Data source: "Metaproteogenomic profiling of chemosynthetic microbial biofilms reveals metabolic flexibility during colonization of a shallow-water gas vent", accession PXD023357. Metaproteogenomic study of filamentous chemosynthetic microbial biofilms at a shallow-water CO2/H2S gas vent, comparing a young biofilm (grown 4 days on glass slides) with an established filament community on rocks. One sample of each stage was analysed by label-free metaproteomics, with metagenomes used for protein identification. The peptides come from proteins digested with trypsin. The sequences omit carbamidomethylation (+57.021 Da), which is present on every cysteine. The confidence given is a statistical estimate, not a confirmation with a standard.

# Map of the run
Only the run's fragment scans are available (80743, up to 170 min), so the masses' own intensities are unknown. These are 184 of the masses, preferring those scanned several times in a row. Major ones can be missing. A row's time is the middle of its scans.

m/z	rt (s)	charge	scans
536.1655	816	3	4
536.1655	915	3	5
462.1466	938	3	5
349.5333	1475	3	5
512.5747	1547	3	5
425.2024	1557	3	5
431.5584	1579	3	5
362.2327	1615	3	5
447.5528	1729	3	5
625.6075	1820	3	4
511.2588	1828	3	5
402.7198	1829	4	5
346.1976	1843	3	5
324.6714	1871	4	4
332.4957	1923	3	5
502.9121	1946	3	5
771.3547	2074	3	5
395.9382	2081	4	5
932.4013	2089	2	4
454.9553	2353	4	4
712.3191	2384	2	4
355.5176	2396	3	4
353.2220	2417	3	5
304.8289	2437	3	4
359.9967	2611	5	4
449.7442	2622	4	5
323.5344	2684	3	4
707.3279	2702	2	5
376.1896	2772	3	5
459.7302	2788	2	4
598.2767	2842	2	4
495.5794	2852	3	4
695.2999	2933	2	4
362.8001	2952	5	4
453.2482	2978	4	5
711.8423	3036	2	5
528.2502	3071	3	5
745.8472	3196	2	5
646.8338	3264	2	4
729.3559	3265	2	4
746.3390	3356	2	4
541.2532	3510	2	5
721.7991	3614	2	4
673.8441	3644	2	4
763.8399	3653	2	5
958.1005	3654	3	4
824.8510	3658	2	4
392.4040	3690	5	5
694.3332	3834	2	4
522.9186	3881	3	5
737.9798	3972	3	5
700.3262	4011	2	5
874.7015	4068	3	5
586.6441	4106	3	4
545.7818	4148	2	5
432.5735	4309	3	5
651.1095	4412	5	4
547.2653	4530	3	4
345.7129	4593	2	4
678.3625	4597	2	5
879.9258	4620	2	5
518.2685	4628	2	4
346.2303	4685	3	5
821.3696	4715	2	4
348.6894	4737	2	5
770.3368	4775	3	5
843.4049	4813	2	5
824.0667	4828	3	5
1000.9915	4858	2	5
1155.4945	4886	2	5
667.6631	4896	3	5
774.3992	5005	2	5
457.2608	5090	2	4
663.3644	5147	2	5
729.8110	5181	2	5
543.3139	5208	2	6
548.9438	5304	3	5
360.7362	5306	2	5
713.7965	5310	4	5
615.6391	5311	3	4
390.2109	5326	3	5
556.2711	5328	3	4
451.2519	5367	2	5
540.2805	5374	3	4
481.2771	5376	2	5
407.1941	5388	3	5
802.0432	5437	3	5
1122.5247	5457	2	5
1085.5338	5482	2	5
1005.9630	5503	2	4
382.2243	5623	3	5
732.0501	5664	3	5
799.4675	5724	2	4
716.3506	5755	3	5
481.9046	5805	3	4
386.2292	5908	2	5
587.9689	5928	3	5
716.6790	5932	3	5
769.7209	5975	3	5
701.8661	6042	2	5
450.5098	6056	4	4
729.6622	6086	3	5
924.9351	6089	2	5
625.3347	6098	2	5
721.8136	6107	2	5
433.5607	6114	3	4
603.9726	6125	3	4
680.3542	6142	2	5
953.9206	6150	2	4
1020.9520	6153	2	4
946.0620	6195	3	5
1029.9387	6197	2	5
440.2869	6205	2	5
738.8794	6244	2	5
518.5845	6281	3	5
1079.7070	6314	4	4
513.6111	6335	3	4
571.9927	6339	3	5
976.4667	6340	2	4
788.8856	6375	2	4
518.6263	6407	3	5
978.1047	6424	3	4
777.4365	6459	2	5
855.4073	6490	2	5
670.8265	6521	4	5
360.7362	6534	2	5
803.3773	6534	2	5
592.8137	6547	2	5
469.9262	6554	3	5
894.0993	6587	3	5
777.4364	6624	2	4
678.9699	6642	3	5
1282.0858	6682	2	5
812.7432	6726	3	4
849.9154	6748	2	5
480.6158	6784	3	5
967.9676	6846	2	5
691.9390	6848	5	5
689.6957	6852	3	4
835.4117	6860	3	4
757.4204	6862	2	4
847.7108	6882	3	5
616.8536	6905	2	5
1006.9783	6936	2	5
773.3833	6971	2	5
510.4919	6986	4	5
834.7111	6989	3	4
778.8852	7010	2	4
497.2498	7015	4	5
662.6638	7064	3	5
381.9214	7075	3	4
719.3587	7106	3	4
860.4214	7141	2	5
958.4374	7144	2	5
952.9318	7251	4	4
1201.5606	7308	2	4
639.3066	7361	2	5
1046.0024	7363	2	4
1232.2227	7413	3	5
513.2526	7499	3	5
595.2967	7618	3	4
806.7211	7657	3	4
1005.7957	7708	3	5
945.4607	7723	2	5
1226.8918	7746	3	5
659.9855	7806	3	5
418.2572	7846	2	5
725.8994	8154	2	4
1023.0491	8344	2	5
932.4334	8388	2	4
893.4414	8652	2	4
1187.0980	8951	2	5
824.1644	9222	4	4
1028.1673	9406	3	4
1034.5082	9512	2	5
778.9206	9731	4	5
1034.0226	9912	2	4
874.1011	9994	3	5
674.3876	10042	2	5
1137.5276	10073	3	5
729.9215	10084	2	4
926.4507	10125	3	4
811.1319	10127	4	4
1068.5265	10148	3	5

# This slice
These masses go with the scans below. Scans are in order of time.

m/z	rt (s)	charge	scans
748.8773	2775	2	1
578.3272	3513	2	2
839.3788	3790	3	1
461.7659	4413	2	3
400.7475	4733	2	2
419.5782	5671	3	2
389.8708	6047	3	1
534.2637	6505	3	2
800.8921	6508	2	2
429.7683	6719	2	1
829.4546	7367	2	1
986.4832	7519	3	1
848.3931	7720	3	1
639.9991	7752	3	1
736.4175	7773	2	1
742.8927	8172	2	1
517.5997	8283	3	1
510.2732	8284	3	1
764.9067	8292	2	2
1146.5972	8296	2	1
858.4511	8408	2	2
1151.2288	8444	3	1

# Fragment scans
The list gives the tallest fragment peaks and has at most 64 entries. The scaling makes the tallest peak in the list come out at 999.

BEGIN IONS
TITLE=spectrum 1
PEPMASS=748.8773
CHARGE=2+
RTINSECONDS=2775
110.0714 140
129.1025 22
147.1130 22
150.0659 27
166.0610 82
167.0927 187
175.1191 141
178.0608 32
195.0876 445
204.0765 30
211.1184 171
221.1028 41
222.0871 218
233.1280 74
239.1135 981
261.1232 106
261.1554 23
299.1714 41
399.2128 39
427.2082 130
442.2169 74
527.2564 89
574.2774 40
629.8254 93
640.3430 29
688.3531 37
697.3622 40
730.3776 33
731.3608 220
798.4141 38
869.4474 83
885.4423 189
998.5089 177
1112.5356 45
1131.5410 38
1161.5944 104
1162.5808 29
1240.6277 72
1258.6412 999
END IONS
Call: THPYISTGLHENK (0.99)
Peak identities: {"y(11)": 1258.6412, "b(2)": 239.1135, "y(8)": 885.4423, "a(2)": 211.1184, "imm H": 110.0714, "int(PY)": 261.1232, "y(10)": 1161.5944, "y(11)^2+": 629.8254, "y(4)": 527.2564, "int(PY-28)": 233.1280, "y(11)-18": 1240.6277, "b(2)-18": 221.1028, "y(6)": 697.3622, "y(7)": 798.4141, "y(5)": 640.3430, "y(2)": 261.1554, "y(1)-18": 129.1025, "y(1)": 147.1130}

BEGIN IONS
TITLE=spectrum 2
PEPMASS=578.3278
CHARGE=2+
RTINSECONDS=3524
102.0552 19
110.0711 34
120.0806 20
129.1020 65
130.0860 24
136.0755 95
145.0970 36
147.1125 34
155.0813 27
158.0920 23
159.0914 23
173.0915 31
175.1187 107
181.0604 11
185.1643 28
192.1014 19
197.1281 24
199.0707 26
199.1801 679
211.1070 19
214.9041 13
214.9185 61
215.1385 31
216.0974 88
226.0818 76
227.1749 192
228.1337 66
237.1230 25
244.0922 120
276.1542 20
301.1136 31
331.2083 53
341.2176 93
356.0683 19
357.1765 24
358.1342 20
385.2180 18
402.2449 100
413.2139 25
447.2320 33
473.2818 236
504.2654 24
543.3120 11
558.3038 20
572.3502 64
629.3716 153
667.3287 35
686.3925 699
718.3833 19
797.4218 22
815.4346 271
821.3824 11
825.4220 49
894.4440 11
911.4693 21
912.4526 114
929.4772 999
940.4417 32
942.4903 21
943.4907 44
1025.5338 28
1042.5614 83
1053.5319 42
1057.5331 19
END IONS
Call: IINEVQGINR (0.95)
Peak identities: {"y(8)": 929.4772, "y(6)": 686.3925, "a(2)": 199.1801, "y(7)": 815.4346, "b(2)": 227.1749, "int(NE)": 244.0922, "y(8)-17": 912.4526, "y(1)": 175.1187, "y(3)": 402.2449, "b(3)": 341.2176, "int(NE-28)": 216.0974, "y(9)": 1042.5614, "int(NE-18)": 226.0818, "int(IN)": 228.1337, "y(9)-17": 1025.5338, "int(QGIN)": 413.2139, "int(INE)": 357.1765, "y(1)-17": 158.0920, "y(7)-18": 797.4218, "y(8)-18": 911.4693, "imm E": 102.0552, "y(3)-17": 385.2180}

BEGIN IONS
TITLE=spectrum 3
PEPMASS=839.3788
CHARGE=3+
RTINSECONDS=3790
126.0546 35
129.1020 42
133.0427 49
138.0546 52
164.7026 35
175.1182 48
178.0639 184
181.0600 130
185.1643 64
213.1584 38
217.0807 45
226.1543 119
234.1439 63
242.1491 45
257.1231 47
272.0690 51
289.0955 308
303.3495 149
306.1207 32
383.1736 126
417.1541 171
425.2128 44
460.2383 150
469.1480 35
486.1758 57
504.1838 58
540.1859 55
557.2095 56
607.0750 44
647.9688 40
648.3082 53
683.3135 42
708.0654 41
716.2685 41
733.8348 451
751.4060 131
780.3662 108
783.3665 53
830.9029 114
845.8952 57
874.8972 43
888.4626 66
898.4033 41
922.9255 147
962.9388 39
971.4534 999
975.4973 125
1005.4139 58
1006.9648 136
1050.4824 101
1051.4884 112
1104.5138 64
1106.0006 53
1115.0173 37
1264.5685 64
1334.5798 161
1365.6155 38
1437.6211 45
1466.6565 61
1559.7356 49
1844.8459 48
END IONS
Call: CQQSAPPGMPKPSCVSE(+14.02)SNPESK (0.35)
Peak identities: {"y(18)^2+": 971.4534, "b(2)": 289.0955, "b(3)": 417.1541, "y(12)": 1334.5798, "y(4)": 460.2383, "y(17)^2+": 922.9255, "y(19)^2+": 1006.9648, "int(PPGM)": 383.1736, "int(PK)": 226.1543, "y(14)^2+": 780.3662, "y(20)^2+": 1050.4824, "y(2)": 234.1439, "b(4)": 504.1838, "b(4)-18": 486.1758, "y(15)^2+": 845.8952, "b(5)-18": 557.2095, "y(21)-17^2+": 1106.0006, "b(2)-17": 272.0690, "a(1)": 133.0427, "y(14)": 1559.7356, "y(17)": 1844.8459, "int(QQ)": 257.1231, "int(ES)": 217.0807, "y(1)-18": 129.1020}

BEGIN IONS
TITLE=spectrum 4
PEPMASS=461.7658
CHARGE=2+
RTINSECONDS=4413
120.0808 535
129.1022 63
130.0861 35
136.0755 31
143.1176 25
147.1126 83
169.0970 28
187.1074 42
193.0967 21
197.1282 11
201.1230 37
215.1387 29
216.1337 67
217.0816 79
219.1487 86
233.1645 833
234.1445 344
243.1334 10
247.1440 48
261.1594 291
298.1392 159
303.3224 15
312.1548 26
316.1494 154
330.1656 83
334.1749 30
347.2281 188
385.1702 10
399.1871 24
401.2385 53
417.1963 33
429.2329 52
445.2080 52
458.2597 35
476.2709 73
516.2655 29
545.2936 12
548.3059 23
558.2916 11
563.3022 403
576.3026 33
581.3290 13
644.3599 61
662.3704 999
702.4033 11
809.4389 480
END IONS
Call: not identified

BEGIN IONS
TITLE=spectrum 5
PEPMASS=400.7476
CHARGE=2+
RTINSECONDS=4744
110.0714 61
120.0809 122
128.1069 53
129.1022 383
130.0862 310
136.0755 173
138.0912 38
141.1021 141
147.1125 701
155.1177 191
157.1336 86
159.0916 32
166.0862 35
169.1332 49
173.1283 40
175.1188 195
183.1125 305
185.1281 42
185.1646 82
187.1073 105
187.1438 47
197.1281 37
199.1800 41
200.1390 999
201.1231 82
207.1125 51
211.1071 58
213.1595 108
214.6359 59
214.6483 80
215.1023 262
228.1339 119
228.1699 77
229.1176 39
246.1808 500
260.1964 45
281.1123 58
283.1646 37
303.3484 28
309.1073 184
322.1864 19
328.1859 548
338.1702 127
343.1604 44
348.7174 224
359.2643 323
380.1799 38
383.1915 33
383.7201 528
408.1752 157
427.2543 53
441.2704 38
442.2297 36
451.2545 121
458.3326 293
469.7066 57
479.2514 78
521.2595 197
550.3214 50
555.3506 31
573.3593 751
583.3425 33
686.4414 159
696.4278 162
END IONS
Call: NLDVLVK (0.99)
Peak identities: {"a(2)": 200.1390, "y(5)": 573.3593, "y(1)": 147.1125, "int(LDV)": 328.1859, "y(2)": 246.1808, "y(1)-18": 129.1022, "y(3)": 359.2643, "y(1)-17": 130.0862, "y(4)": 458.3326, "int(DV)": 215.1023, "y(6)": 686.4414, "b(2)": 228.1339, "int(VL)": 213.1595, "int(DV-28)": 187.1073, "int(LD-28)": 201.1231, "int(VL-28)": 185.1646, "y(2)-18": 228.1699, "b(2)-17": 211.1071, "int(DVLV)": 427.2543, "b(3)": 343.1604, "int(LD)": 229.1176, "int(LDVL)": 441.2704, "b(4)": 442.2297, "y(5)-18": 555.3506}

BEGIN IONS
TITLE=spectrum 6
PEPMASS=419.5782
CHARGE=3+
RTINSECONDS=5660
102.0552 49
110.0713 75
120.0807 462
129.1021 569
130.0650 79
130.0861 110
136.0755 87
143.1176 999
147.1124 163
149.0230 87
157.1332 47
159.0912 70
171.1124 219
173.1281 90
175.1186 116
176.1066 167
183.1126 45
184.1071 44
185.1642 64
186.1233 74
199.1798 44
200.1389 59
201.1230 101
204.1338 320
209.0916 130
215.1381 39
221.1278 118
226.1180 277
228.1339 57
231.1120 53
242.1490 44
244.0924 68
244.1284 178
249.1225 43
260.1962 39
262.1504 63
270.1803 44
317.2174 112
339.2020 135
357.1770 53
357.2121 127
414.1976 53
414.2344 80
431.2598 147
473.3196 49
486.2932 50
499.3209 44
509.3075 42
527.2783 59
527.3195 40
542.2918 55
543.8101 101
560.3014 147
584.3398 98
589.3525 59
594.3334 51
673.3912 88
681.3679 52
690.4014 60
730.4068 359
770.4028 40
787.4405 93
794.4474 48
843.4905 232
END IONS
Call: GLDKLGLENIGK (0.99)
Peak identities: {"a(2)": 143.1176, "y(1)-18": 129.1021, "y(7)": 730.4068, "y(2)": 204.1338, "y(8)": 843.4905, "b(2)": 171.1124, "int(DK)": 244.1284, "y(1)": 147.1124, "y(5)": 560.3014, "y(4)": 431.2598, "int(LDK)": 357.2121, "y(3)": 317.2174, "y(1)-17": 130.0861, "y(10)^2+": 543.8101, "b(6)": 584.3398, "y(6)": 673.3912, "b(4)": 414.2344, "y(2)-18": 186.1233, "int(EN)": 244.0924, "int(NI-28)": 200.1389, "int(NI)": 228.1339, "y(5)-18": 542.2918, "int(GLEN)": 414.1976, "int(LEN)": 357.1770, "y(9)^2+": 486.2932, "imm E": 102.0552, "a(5)": 499.3209, "b(5)-18": 509.3075, "b(5)": 527.3195}

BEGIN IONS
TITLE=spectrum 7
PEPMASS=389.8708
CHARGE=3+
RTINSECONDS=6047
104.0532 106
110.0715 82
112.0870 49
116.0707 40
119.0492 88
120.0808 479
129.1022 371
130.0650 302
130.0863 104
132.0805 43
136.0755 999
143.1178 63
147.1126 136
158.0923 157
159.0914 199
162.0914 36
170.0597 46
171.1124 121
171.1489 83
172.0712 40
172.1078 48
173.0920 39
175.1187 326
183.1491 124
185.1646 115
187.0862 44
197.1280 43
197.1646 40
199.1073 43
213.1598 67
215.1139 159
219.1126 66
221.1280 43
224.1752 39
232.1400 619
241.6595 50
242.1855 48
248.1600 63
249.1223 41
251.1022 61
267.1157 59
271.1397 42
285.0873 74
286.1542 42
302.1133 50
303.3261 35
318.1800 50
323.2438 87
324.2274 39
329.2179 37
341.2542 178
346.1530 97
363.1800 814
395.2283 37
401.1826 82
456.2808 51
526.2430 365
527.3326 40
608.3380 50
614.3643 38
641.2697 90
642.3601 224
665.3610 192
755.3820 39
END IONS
Call: KLVWDYMGR (0.99)
Peak identities: {"imm Y": 136.0755, "y(3)": 363.1800, "y(2)": 232.1400, "y(4)": 526.2430, "y(1)": 175.1187, "b(5)": 642.3601, "imm W": 159.0914, "b(3)": 341.2542, "y(2)-17": 215.1139, "y(1)-17": 158.0923, "int(LV-28)": 185.1646, "imm M": 104.0532, "y(3)-17": 346.1530, "y(5)": 641.2697, "b(3)-18": 323.2438, "int(VWD)": 401.1826, "int(LV)": 213.1598, "int(WD)": 302.1133, "imm R-17": 112.0870, "b(2)": 242.1855, "int(VW)": 286.1542, "b(4)": 527.3326, "b(2)-18": 224.1752, "b(3)-17": 324.2274, "a(5)": 614.3643}

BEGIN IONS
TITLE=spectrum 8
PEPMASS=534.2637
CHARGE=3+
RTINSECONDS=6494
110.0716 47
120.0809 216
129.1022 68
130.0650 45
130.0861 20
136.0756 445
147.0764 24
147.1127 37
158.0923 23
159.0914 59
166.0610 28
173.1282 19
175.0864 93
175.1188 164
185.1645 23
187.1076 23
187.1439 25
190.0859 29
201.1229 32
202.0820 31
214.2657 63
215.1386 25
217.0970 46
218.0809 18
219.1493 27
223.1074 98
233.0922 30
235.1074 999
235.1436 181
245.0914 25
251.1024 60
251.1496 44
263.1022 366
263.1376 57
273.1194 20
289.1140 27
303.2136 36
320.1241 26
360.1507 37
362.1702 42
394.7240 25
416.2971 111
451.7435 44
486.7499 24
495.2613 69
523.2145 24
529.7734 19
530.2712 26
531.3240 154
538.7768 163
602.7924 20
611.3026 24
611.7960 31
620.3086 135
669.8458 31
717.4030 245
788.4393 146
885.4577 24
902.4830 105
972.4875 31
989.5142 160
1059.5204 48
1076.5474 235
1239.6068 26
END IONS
Call: DFVYSSNAWDLKR (0.99)
Peak identities: {"a(2)": 235.1074, "imm Y": 136.0756, "b(2)": 263.1022, "y(5)": 717.4030, "y(9)": 1076.5474, "imm F": 120.0809, "int(VY-28)": 235.1436, "y(1)": 175.1188, "y(9)^2+": 538.7768, "y(8)": 989.5142, "y(4)": 531.3240, "y(6)": 788.4393, "y(10)^2+": 620.3086, "y(3)": 416.2971, "y(7)": 902.4830, "int(YS-28)": 223.1074, "y(8)^2+": 495.2613, "int(YS)": 251.1024, "imm W": 159.0914, "int(VY)": 263.1376, "y(9)-17": 1059.5204, "y(7)^2+": 451.7435, "b(3)": 362.1702, "int(SSNA)": 360.1507, "y(2)": 303.2136, "int(SN)": 202.0820, "y(11)^2+": 669.8458, "y(10)-17^2+": 611.7960, "y(8)-17": 972.4875, "int(YS-18)": 233.0922, "int(SSN)": 289.1140, "y(10)": 1239.6068, "y(6)^2+": 394.7240, "b(2)-18": 245.0914, "y(8)-17^2+": 486.7499, "y(7)-17": 885.4577, "y(10)-18^2+": 611.3026, "y(1)-17": 158.0923, "int(SNA)": 273.1194, "y(9)-18^2+": 529.7734}

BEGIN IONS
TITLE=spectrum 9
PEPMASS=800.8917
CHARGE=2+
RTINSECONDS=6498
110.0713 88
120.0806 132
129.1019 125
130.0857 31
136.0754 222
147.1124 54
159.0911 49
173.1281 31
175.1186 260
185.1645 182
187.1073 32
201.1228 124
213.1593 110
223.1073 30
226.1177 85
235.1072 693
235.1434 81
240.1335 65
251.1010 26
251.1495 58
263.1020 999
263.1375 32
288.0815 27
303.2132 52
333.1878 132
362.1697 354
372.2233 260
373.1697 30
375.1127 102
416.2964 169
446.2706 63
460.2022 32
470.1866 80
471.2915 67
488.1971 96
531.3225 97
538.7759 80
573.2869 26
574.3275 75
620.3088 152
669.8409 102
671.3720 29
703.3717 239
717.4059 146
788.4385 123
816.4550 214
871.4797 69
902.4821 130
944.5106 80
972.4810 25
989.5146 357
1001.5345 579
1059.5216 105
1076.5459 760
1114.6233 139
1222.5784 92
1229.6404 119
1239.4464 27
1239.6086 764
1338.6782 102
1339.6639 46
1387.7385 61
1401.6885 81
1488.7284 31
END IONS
Same neutral mass as scan 8, in a different charge state and at about the same time. Shared peaks include that scan's y(6), y(7), y(8), y(9), y(9)^2+, y(10), y(10)^2+ and y(11)^2+.
Call: DFVYSSNAWDLKR (0.99)
Peak identities: {"b(2)": 263.1020, "y(10)": 1239.6086, "y(9)": 1076.5459, "a(2)": 235.1072, "y(8)": 989.5146, "b(3)": 362.1697, "y(1)": 175.1186, "imm Y": 136.0754, "y(3)": 416.2964, "y(10)^2+": 620.3088, "y(5)": 717.4059, "imm F": 120.0806, "y(7)": 902.4821, "y(6)": 788.4385, "y(9)-17": 1059.5216, "y(11)^2+": 669.8409, "y(11)": 1338.6782, "y(4)": 531.3225, "y(10)-17": 1222.5784, "int(VY-28)": 235.1434, "y(9)^2+": 538.7759, "y(2)": 303.2132, "imm W": 159.0911, "int(VY)": 263.1375, "int(YS-28)": 223.1073, "int(YS)": 251.1010, "y(8)-17": 972.4810}

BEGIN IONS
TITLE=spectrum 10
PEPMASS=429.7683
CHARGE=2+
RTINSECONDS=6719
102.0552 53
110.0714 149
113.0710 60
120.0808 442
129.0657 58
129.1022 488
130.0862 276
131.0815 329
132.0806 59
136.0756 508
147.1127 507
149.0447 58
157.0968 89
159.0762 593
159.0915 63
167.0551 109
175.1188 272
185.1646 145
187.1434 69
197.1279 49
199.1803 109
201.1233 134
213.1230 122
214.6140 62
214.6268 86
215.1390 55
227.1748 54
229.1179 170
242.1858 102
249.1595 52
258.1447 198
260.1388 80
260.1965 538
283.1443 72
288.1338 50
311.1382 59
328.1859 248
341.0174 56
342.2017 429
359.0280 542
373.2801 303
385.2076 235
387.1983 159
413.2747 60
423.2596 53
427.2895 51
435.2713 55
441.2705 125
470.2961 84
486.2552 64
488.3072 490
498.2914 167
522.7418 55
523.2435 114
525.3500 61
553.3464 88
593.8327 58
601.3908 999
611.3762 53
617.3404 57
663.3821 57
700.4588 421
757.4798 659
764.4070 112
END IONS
Call: TGVIDILK (0.99)
Peak identities: {"y(5)": 601.3908, "y(7)": 757.4798, "b(2)": 159.0762, "y(2)": 260.1965, "y(1)": 147.1127, "y(4)": 488.3072, "y(1)-18": 129.1022, "int(IDI)": 342.2017, "y(6)": 700.4588, "a(2)": 131.0815, "y(3)": 373.2801, "y(1)-17": 130.0862, "int(VID)": 328.1859, "int(GVID)": 385.2076, "b(3)": 258.1447, "int(ID)": 229.1179, "int(ID-28)": 201.1233, "int(VIDI)": 441.2705, "int(IL-28)": 199.1803, "y(2)-18": 242.1858, "int(GV)": 157.0968, "y(4)-18": 470.2961, "b(5)": 486.2552, "int(IL)": 227.1748}

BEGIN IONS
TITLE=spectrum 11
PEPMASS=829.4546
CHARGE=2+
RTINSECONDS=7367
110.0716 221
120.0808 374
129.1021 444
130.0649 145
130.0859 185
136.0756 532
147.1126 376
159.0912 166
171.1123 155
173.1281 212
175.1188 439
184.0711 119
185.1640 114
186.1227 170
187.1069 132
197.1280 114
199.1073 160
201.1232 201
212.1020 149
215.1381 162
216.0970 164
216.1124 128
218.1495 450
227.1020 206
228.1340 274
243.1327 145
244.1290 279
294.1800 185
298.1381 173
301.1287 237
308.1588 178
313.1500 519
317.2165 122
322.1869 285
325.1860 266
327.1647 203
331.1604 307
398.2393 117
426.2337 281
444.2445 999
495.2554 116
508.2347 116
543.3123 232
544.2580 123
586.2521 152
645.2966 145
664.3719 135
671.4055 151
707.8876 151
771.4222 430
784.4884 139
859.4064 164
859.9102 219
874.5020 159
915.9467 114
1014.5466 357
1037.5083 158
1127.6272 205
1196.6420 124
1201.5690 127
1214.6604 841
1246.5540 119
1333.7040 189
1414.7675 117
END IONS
Call: SGVSISIDDIKVPEAK (0.99)
Peak identities: {"b(5)": 444.2445, "b(12)": 1214.6604, "b(4)-18": 313.1500, "y(2)": 218.1495, "y(1)-18": 129.1021, "y(1)": 147.1126, "y(9)": 1014.5466, "b(4)": 331.1604, "b(5)-18": 426.2337, "b(3)": 244.1290, "y(5)": 543.3123, "int(PE)": 227.1020, "y(10)": 1127.6272, "y(2)-17": 201.1232, "y(1)-17": 130.0859, "int(PEA)": 298.1381, "int(PE-28)": 199.1073, "y(6)": 671.4055, "y(13)^2+": 707.8876, "y(7)": 784.4884, "y(12)^2+": 664.3719, "int(VS)": 187.1069, "b(12)-18": 1196.6420, "y(13)": 1414.7675, "int(VP)": 197.1280}

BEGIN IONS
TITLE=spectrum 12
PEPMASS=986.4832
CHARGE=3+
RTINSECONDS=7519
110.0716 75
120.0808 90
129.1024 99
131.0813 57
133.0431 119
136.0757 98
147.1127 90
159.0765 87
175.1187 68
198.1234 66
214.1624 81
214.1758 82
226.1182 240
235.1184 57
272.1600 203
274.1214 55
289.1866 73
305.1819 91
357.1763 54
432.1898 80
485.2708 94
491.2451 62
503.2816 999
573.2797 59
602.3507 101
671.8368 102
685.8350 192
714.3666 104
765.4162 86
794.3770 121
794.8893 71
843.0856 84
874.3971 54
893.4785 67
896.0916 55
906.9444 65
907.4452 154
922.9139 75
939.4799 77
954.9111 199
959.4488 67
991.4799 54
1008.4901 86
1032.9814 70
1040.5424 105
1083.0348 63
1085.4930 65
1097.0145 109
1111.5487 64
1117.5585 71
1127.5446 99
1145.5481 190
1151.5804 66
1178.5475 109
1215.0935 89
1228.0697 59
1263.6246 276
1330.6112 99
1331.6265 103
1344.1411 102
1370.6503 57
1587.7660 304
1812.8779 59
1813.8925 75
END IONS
Call: SAICPHQLTHPQPDTSFFQYVPTGTK (0.99)
Peak identities: {"y(5)": 503.2816, "y(14)": 1587.7660, "y(22)^2+": 1263.6246, "int(PQ)": 226.1182, "b(3)": 272.1600, "b(12)^2+": 685.8350, "b(10)": 1145.5481, "b(8)": 907.4452, "imm C(cam)": 133.0431, "b(19)^2+": 1097.0145, "b(20)^2+": 1178.5475, "y(9)": 1040.5424, "int(PHQLTH)": 714.3666, "y(6)": 602.3507, "y(1)-18": 129.1024, "b(10)-18": 1127.5446, "imm Y": 136.0757, "y(5)-18": 485.2708, "y(3)": 305.1819, "y(1)": 147.1127, "imm F": 120.0808, "y(21)^2+": 1215.0935, "b(2)": 159.0765, "y(7)": 765.4162, "b(9)": 1008.4901, "b(4)": 432.1898, "imm H": 110.0716, "y(16) isotope": 1813.8925, "a(10)": 1117.5585, "b(18)^2+": 1032.9814, "y(8)": 893.4785, "b(17)^2+": 959.4488, "int(PQ-28)": 198.1234, "y(16)^2+": 906.9444, "b(21)^2+": 1228.0697, "y(16)": 1812.8779, "b(10)^2+": 573.2797, "b(12)": 1370.6503, "a(2)": 131.0813, "int(PH)": 235.1184, "int(IC)": 274.1214, "y(23)^3+": 896.0916, "int(PTGT)": 357.1763}

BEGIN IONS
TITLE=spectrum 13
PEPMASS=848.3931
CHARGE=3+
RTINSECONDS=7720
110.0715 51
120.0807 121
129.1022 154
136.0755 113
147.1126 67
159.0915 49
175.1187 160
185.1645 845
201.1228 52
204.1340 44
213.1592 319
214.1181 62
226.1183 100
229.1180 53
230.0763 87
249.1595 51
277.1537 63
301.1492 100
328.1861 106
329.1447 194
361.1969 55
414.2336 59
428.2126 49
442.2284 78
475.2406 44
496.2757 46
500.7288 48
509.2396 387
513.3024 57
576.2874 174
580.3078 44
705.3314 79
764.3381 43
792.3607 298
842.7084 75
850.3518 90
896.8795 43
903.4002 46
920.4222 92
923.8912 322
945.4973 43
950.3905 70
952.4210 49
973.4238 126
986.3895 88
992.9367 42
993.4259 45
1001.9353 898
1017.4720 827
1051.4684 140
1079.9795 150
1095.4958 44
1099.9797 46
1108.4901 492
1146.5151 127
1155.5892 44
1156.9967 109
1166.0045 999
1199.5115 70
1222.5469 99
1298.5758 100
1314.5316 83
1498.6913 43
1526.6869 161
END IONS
Call: no reliable match

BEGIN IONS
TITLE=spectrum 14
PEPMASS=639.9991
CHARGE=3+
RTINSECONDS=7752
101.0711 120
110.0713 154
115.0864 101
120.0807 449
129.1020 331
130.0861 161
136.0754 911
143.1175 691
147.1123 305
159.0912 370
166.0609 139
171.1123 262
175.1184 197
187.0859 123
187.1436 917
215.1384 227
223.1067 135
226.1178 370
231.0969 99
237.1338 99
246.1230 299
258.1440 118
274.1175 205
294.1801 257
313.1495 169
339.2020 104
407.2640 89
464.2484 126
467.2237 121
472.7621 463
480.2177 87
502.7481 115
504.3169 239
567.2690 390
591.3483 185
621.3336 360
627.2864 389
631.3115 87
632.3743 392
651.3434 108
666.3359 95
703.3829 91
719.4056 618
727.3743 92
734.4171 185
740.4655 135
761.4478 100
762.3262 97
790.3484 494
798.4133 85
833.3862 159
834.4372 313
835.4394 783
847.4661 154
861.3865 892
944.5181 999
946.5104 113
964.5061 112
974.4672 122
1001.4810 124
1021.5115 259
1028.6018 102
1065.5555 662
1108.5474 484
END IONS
Call: VHGGEFYALPQSPQLFK (0.99)
Peak identities: {"y(8)": 944.5181, "imm Y": 136.0754, "b(8)": 861.3865, "y(6)": 719.4056, "b(7)": 790.3484, "y(8)^2+": 472.7621, "imm F": 120.0807, "y(5)": 632.3743, "b(6)": 627.2864, "int(PQ)": 226.1178, "y(1)-18": 129.1020, "y(1)": 147.1123, "y(2)": 294.1801, "int(PQS)": 313.1495, "y(1)-17": 130.0861, "a(8)": 833.3862, "imm H": 110.0713, "y(7)": 847.4661, "y(8)-17^2+": 464.2484, "b(9)": 974.4672, "imm Q": 101.0711, "int(PQSPQL)": 651.3434, "int(LPQ)": 339.2020, "b(2)": 237.1338, "y(3)": 407.2640, "b(5)": 480.2177}

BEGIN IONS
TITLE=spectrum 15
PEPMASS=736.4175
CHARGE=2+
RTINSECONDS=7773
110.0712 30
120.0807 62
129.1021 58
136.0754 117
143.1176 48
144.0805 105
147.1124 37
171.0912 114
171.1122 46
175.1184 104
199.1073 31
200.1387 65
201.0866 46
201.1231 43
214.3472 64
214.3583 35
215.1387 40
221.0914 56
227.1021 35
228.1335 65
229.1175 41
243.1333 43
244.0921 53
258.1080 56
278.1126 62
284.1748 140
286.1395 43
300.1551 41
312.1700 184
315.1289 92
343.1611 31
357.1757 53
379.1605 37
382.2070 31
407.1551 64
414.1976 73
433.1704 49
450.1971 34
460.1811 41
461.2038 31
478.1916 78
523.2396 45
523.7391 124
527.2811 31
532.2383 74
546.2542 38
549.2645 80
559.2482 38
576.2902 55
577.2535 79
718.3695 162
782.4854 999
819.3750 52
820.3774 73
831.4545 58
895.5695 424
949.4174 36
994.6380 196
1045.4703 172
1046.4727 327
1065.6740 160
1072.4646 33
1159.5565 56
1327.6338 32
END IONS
Call: YGGEAVIPGNIIIR (0.99)
Peak identities: {"y(7)": 782.4854, "y(8)": 895.5695, "y(9)": 994.6380, "y(10)": 1065.6740, "imm Y": 136.0754, "y(1)": 175.1184, "int(GGEA)": 315.1289, "b(5)": 478.1916, "int(NI)": 228.1335, "int(NI-28)": 200.1387, "b(4)": 407.1551, "b(3)": 278.1126, "b(2)": 221.0914, "int(GEA)": 258.1080, "int(GEAV)": 357.1757, "int(GGE)": 244.0921, "int(AV-28)": 143.1176, "int(EA)": 201.0866, "int(AV)": 171.1122, "int(EAV)": 300.1551, "b(5)-18": 460.1811, "b(6)-18": 559.2482, "a(4)": 379.1605, "a(5)": 450.1971, "int(IPGN)": 382.2070}

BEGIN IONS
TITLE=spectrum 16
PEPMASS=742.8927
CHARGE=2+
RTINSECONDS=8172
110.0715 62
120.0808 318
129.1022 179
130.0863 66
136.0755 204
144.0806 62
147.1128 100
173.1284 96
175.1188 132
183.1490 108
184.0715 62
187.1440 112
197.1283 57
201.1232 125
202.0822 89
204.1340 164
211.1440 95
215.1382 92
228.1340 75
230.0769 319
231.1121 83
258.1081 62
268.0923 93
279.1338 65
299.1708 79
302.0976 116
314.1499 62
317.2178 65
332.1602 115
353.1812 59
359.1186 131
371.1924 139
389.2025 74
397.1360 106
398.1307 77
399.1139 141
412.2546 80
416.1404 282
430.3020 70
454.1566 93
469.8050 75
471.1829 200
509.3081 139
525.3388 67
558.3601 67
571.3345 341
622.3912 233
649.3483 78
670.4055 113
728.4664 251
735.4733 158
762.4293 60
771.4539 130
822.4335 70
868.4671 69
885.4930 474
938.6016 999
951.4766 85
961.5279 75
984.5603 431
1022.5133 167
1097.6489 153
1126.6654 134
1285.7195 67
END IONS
Call: NDEGMPIGLQLIGK (0.99)
Peak identities: {"y(9)": 938.6016, "b(2)": 230.0769, "b(4)": 416.1404, "y(7)": 728.4664, "int(PIGLQL)": 622.3912, "y(1)-18": 129.1022, "y(2)": 204.1340, "b(4)-17": 399.1139, "int(PIGLQ)": 509.3081, "y(11)": 1126.6654, "b(3)": 359.1186, "int(DEG)": 302.0976, "y(1)": 147.1128, "a(2)": 202.0822, "int(IGLQ)": 412.2546, "int(GLQ)": 299.1708, "b(4)-18": 398.1307, "y(9)^2+": 469.8050, "y(4)": 430.3020, "y(5)": 558.3601, "y(1)-17": 130.0863, "y(3)": 317.2178}
Probable second peptide in the scan: ISSTLVNTVPLWR (2+), giving y(1) 175.1188, b(2) 201.1232, b(4) 389.2025, y(4) 571.3345, y(5) 670.4055, y(6) 771.4539, y(7) 885.4930, y(8) 984.5603, y(9) 1097.6489, y(11) 1285.7195

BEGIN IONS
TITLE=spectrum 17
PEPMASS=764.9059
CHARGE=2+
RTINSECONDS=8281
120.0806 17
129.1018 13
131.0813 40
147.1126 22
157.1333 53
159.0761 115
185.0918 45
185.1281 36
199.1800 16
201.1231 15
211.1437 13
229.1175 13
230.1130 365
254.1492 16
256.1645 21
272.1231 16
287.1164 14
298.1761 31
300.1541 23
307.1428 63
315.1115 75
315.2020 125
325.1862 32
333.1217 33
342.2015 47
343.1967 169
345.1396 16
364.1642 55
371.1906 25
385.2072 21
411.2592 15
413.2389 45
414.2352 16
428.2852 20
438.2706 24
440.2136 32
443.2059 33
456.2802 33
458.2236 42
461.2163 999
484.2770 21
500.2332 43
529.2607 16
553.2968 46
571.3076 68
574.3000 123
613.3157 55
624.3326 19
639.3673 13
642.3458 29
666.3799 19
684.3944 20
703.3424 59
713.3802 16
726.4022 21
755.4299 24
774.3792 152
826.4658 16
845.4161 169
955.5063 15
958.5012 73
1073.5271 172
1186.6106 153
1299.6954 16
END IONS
Call: SAAILDLAAEIPGCK (0.99)
Peak identities: {"y(4)": 461.2163, "b(3)": 230.1130, "y(10)": 1073.5271, "y(8)": 845.4161, "b(4)": 343.1967, "y(11)": 1186.6106, "y(7)": 774.3792, "a(4)": 315.2020, "y(5)": 574.3000, "b(2)": 159.0761, "int(PGC)": 315.1115, "y(9)": 958.5012, "b(6)": 571.3076, "y(2)": 307.1428, "y(6)": 703.3424, "y(3)": 364.1642, "int(AI-28)": 157.1333, "int(ILD)": 342.2015, "b(6)-18": 553.2968, "int(AILD)": 413.2389, "a(2)": 131.0813, "int(AI)": 185.1281, "y(4)-18": 443.2059, "b(5)": 456.2802, "b(4)-18": 325.1862, "int(DLAA)": 371.1906, "b(8)": 755.4299, "b(5)-18": 438.2706, "int(DLA)": 300.1541, "y(1)": 147.1126, "int(AAI)": 256.1645, "int(LAAE)": 385.2072, "b(7)": 684.3944, "a(5)": 428.2852, "b(7)-18": 666.3799, "int(AAE)": 272.1231, "b(9)": 826.4658, "y(12)": 1299.6954, "b(10)": 955.5063, "int(LD-28)": 201.1231, "int(LD)": 229.1175, "y(1)-18": 129.1018, "int(IP)": 211.1437}

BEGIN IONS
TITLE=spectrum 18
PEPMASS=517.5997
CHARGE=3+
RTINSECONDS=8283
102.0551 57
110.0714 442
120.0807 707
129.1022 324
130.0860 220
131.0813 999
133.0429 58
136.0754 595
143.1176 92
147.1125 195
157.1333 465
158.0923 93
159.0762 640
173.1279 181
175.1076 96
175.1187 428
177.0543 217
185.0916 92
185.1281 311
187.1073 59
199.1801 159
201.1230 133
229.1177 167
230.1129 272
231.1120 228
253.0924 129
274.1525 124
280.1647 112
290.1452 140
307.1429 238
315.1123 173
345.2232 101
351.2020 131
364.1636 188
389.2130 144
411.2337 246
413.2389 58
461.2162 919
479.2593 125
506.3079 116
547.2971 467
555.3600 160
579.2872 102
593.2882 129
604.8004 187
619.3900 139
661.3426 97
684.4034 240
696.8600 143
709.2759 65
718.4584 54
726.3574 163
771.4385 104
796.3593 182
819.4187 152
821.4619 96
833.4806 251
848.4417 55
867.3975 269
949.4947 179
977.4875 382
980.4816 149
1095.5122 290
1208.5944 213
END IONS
Against scan 17, this peptide measures about 21.98 Da heavier. Shared peaks include scan 17's b(2), b(3), y(1), y(2), y(3) and y(4). Moved by the same mass: that scan's b(10) to 977.4875, y(7) to 796.3593, y(8) to 867.3975, y(9) to 980.4816, y(10) to 1095.5122.
Call: SAAILDLAAEIPGCK plus a sodium ion in place of a proton (+21.982 Da), site not determined (0.90)
Peak identities: {"a(2)": 131.0813, "y(4)": 461.2162, "b(2)": 159.0762, "int(AI-28)": 157.1333, "b(10)": 977.4875, "y(1)-18": 129.1022, "int(AI)": 185.1281, "y(10)": 1095.5122, "b(3)": 230.1129, "y(8)": 867.3975, "y(2)": 307.1429, "y(4)^2+": 231.1120, "y(1)-17": 130.0860, "y(11)": 1208.5944, "y(1)": 147.1125, "y(3)": 364.1636, "y(11)^2+": 604.8004, "y(7)": 796.3593, "a(10)": 949.4947, "int(PGC)": 315.1123, "int(LD)": 229.1177, "y(9)": 980.4816, "y(13)^2+": 696.8600, "int(LD-28)": 201.1230, "y(12)^2+": 661.3426, "int(AILD)": 413.2389, "imm C(cam)": 133.0429}

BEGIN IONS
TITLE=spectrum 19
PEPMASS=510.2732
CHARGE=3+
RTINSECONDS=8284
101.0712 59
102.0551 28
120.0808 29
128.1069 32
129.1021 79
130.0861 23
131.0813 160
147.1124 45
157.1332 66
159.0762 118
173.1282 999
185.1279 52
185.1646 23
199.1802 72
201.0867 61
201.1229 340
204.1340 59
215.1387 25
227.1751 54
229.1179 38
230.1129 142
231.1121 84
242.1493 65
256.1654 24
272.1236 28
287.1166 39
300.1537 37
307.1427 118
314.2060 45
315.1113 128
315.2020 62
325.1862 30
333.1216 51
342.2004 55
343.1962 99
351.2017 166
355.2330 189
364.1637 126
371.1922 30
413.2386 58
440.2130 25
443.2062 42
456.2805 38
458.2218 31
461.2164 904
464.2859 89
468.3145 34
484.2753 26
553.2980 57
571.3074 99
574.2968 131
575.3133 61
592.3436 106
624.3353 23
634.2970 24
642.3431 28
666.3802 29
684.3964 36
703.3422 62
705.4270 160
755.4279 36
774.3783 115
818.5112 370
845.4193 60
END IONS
Same neutral mass as scan 17, at another charge and at about the same time. Recurring here: that scan's y(1), y(2), y(3), y(4), y(5), y(6), y(7) and y(8).
Call: SAAILDLAAEIPGCK (0.99)
Peak identities: {"y(4)": 461.2164, "a(2)": 131.0813, "b(3)": 230.1129, "y(5)": 574.2968, "int(PGC)": 315.1113, "y(3)": 364.1637, "b(2)": 159.0762, "y(2)": 307.1427, "y(7)": 774.3783, "b(6)": 571.3074, "b(4)": 343.1962, "y(4)^2+": 231.1121, "y(1)-18": 129.1021, "a(4)": 315.2020, "y(6)": 703.3422, "y(8)": 845.4193, "int(AILD)": 413.2386, "b(6)-18": 553.2980, "int(ILD)": 342.2004, "y(1)": 147.1124, "y(4)-18": 443.2062, "b(5)": 456.2805, "int(DLA)": 300.1537, "b(8)": 755.4279, "b(7)": 684.3964, "int(DLAA)": 371.1922, "b(4)-18": 325.1862, "b(7)-18": 666.3802, "int(AAE)": 272.1236, "imm E": 102.0551, "int(AAI)": 256.1654, "y(1)-17": 130.0861}

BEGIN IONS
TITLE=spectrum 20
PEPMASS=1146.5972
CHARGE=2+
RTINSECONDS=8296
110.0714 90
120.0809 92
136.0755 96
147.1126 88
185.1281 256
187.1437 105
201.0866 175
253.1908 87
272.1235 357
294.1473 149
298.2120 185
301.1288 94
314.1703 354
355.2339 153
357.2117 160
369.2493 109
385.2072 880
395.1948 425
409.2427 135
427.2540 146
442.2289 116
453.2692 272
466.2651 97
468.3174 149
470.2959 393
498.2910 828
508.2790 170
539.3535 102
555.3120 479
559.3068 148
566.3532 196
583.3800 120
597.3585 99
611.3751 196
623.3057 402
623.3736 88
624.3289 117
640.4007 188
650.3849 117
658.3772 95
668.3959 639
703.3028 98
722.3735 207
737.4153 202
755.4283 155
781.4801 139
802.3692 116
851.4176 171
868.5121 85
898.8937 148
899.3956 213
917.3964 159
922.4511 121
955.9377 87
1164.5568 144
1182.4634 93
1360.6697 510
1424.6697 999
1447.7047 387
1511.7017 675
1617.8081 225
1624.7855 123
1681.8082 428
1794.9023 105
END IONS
Call: VAE(+14.02)ALLGLSPYNQAEVDITM(+15.99)K (0.50)
Peak identities: {"y(12)": 1424.6697, "b(4)": 385.2072, "b(5)": 498.2910, "y(13)": 1511.7017, "b(7)": 668.3959, "y(12)-64": 1360.6697, "y(15)": 1681.8082, "y(3)": 395.1948, "y(5)": 623.3057, "a(5)": 470.2959, "y(13)-64": 1447.7047, "b(3)": 314.1703, "int(AL)": 185.1281, "y(15)-64": 1617.8081, "y(6)": 722.3735, "b(6)": 611.3751, "a(7)": 640.4007, "int(ALL)": 298.2120, "int(AE)": 201.0866, "y(7)": 851.4176, "y(4)": 508.2790, "a(4)": 357.2117, "int(ALLG)": 355.2339, "y(2)": 294.1473, "y(5)-64": 559.3068, "y(10)": 1164.5568, "b(8)": 781.4801, "y(14)": 1624.7855, "y(8)": 922.4511, "a(6)": 583.3800, "b(7)-18": 650.3849, "y(16)": 1794.9023, "int(PYNQAE)": 703.3028, "imm Y": 136.0755, "y(6)-64": 658.3772, "y(1)": 147.1126, "b(9)": 868.5121}

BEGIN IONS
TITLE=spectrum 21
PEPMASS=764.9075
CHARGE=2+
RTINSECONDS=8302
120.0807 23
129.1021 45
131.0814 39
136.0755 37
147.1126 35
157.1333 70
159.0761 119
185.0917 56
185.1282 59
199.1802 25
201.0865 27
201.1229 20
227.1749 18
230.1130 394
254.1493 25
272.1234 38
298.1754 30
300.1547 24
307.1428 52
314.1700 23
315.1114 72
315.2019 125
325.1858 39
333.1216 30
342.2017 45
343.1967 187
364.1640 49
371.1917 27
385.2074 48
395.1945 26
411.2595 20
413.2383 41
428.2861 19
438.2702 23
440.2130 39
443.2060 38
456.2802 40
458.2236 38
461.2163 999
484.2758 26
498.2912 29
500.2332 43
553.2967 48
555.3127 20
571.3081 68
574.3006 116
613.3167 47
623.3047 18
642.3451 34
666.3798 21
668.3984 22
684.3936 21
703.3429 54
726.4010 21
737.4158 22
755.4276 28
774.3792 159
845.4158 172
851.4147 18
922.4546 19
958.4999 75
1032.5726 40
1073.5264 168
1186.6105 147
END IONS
Same neutral mass as scan 19, at another charge and at about the same time. The peaks in common include that scan's y(1), y(2), y(3), y(4), y(5), y(6), y(7) and y(8).
Call: SAAILDLAAEIPGCK (0.99)
Peak identities: {"y(4)": 461.2163, "b(3)": 230.1130, "b(4)": 343.1967, "y(8)": 845.4158, "y(10)": 1073.5264, "y(7)": 774.3792, "y(11)": 1186.6105, "a(4)": 315.2019, "b(2)": 159.0761, "y(5)": 574.3006, "y(9)": 958.4999, "int(PGC)": 315.1114, "int(AI-28)": 157.1333, "b(6)": 571.3081, "int(AI)": 185.1282, "y(6)": 703.3429, "y(2)": 307.1428, "y(3)": 364.1640, "b(6)-18": 553.2967, "int(LAAE)": 385.2074, "int(ILD)": 342.2017, "y(1)-18": 129.1021, "int(AILD)": 413.2383, "b(5)": 456.2802, "b(4)-18": 325.1858, "a(2)": 131.0814, "y(4)-18": 443.2060, "int(AAE)": 272.1234, "y(1)": 147.1126, "b(8)": 755.4276, "int(DLAA)": 371.1917, "int(AE)": 201.0865, "int(IL-28)": 199.1802, "int(DLA)": 300.1547, "int(AEI)": 314.1700, "b(5)-18": 438.2702, "b(8)-18": 737.4158, "b(7)-18": 666.3798, "b(7)": 684.3936, "a(5)": 428.2861, "int(IL)": 227.1749}

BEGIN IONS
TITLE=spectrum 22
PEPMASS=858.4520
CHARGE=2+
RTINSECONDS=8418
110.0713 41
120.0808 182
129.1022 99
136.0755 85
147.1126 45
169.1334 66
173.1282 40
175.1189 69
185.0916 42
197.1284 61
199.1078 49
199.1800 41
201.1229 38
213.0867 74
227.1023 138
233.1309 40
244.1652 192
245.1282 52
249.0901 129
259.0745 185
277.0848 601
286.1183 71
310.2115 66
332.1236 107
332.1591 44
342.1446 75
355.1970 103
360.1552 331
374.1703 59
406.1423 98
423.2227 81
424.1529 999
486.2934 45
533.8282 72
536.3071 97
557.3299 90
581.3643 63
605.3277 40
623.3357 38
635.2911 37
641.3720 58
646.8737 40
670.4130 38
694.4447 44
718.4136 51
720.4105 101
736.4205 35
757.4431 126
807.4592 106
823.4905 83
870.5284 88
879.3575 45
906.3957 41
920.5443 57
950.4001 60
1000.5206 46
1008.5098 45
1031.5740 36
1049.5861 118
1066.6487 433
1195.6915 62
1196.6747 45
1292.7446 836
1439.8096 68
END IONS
Call: M(+15.99)EFPEPVISIAIEPK (0.99)
Peak identities: {"b(3)": 424.1529, "y(12)": 1292.7446, "b(2)": 277.0848, "y(10)": 1066.6487, "b(3)-64": 360.1552, "y(2)": 244.1652, "b(2)-18": 259.0745, "imm F": 120.0808, "int(PE)": 227.1023, "a(2)": 249.0901, "y(7)": 757.4431, "y(3)-18": 355.1970, "y(13)^2+": 720.4105, "y(1)-18": 129.1022, "b(3)-18": 406.1423, "int(PEPVI)": 536.3071, "y(5)": 557.3299, "y(8)": 870.5284, "int(PEPV)": 423.2227, "b(2)-64": 213.0867, "y(10)^2+": 533.8282, "y(13)": 1439.8096, "int(PV-28)": 169.1334, "int(PVI)": 310.2115, "int(PVISIA)": 581.3643, "y(11)": 1195.6915, "int(PV)": 197.1284, "int(EFP)": 374.1703, "int(FP)": 245.1282, "int(PE-28)": 199.1078, "y(1)": 147.1126, "y(4)": 486.2934, "y(12)^2+": 646.8737, "int(IS-28)": 173.1282, "int(IS)": 201.1229, "int(PEPVIS)": 623.3357, "y(6)": 670.4130}

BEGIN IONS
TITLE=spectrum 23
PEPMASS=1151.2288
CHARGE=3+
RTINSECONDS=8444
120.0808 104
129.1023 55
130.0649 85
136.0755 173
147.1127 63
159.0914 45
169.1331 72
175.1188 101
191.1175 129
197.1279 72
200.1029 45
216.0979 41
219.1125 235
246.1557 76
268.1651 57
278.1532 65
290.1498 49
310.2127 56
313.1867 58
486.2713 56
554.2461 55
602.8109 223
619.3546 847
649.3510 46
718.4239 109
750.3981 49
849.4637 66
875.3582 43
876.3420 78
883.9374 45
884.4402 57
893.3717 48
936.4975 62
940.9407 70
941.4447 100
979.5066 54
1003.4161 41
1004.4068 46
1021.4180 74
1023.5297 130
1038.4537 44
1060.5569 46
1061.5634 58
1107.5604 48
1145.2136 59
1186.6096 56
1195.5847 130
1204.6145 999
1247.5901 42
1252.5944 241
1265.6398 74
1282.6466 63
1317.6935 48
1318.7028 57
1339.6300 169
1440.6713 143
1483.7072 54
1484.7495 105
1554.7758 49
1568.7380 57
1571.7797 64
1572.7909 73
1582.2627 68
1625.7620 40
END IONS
Call: AFAPVIFDATHSVQSPASGGATSGGDSSMVPYLAR (0.99)
Peak identities: {"y(5)": 619.3546, "y(12)": 1252.5944, "b(2)": 219.1125, "imm Y": 136.0755, "y(13)": 1339.6300, "y(14)": 1440.6713, "y(11)": 1195.5847, "y(9)": 1023.5297, "a(2)": 191.1175, "y(6)": 718.4239, "b(14)": 1484.7495, "imm F": 120.0808, "y(1)": 175.1188, "y(20)^2+ isotope": 941.4447, "y(2)": 246.1557, "b(15) isotope": 1572.7909, "int(PV-28)": 169.1331, "int(PV)": 197.1279, "y(20)^2+": 940.9407, "y(7)": 849.4637, "b(15)": 1571.7797, "y(8)": 936.4975, "precursor-18^3+": 1145.2136, "y(16)": 1568.7380, "int(APV)": 268.1651, "b(5)": 486.2713, "int(PVI)": 310.2127, "y(30)^2+": 1483.7072, "b(3)": 290.1498, "int(QS)": 216.0979, "y(17)": 1625.7620}

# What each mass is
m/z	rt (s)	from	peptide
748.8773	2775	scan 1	THPYISTGLHENK
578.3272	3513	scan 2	IINEVQGINR
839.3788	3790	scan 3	CQQSAPPGMPKPSCVSE(+14.02)SNPESK (only a guess)
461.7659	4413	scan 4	no label
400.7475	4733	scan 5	NLDVLVK
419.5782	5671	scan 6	GLDKLGLENIGK
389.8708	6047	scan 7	KLVWDYMGR
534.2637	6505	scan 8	DFVYSSNAWDLKR
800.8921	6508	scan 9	DFVYSSNAWDLKR
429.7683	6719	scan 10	TGVIDILK
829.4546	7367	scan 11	SGVSISIDDIKVPEAK
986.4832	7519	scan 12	SAICPHQLTHPQPDTSFFQYVPTGTK
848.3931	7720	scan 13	no label
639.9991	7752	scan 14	VHGGEFYALPQSPQLFK
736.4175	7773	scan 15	YGGEAVIPGNIIIR
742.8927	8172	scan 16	NDEGMPIGLQLIGK
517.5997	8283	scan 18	SAAILDLAAEIPGCK + a sodium ion in place of a proton (+21.982 Da) (site open)
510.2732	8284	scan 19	SAAILDLAAEIPGCK
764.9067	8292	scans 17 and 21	SAAILDLAAEIPGCK
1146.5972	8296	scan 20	VAE(+14.02)ALLGLSPYNQAEVDITM(+15.99)K (uncertain)
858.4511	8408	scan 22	M(+15.99)EFPEPVISIAIEPK
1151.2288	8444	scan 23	AFAPVIFDATHSVQSPASGGATSGGDSSMVPYLAR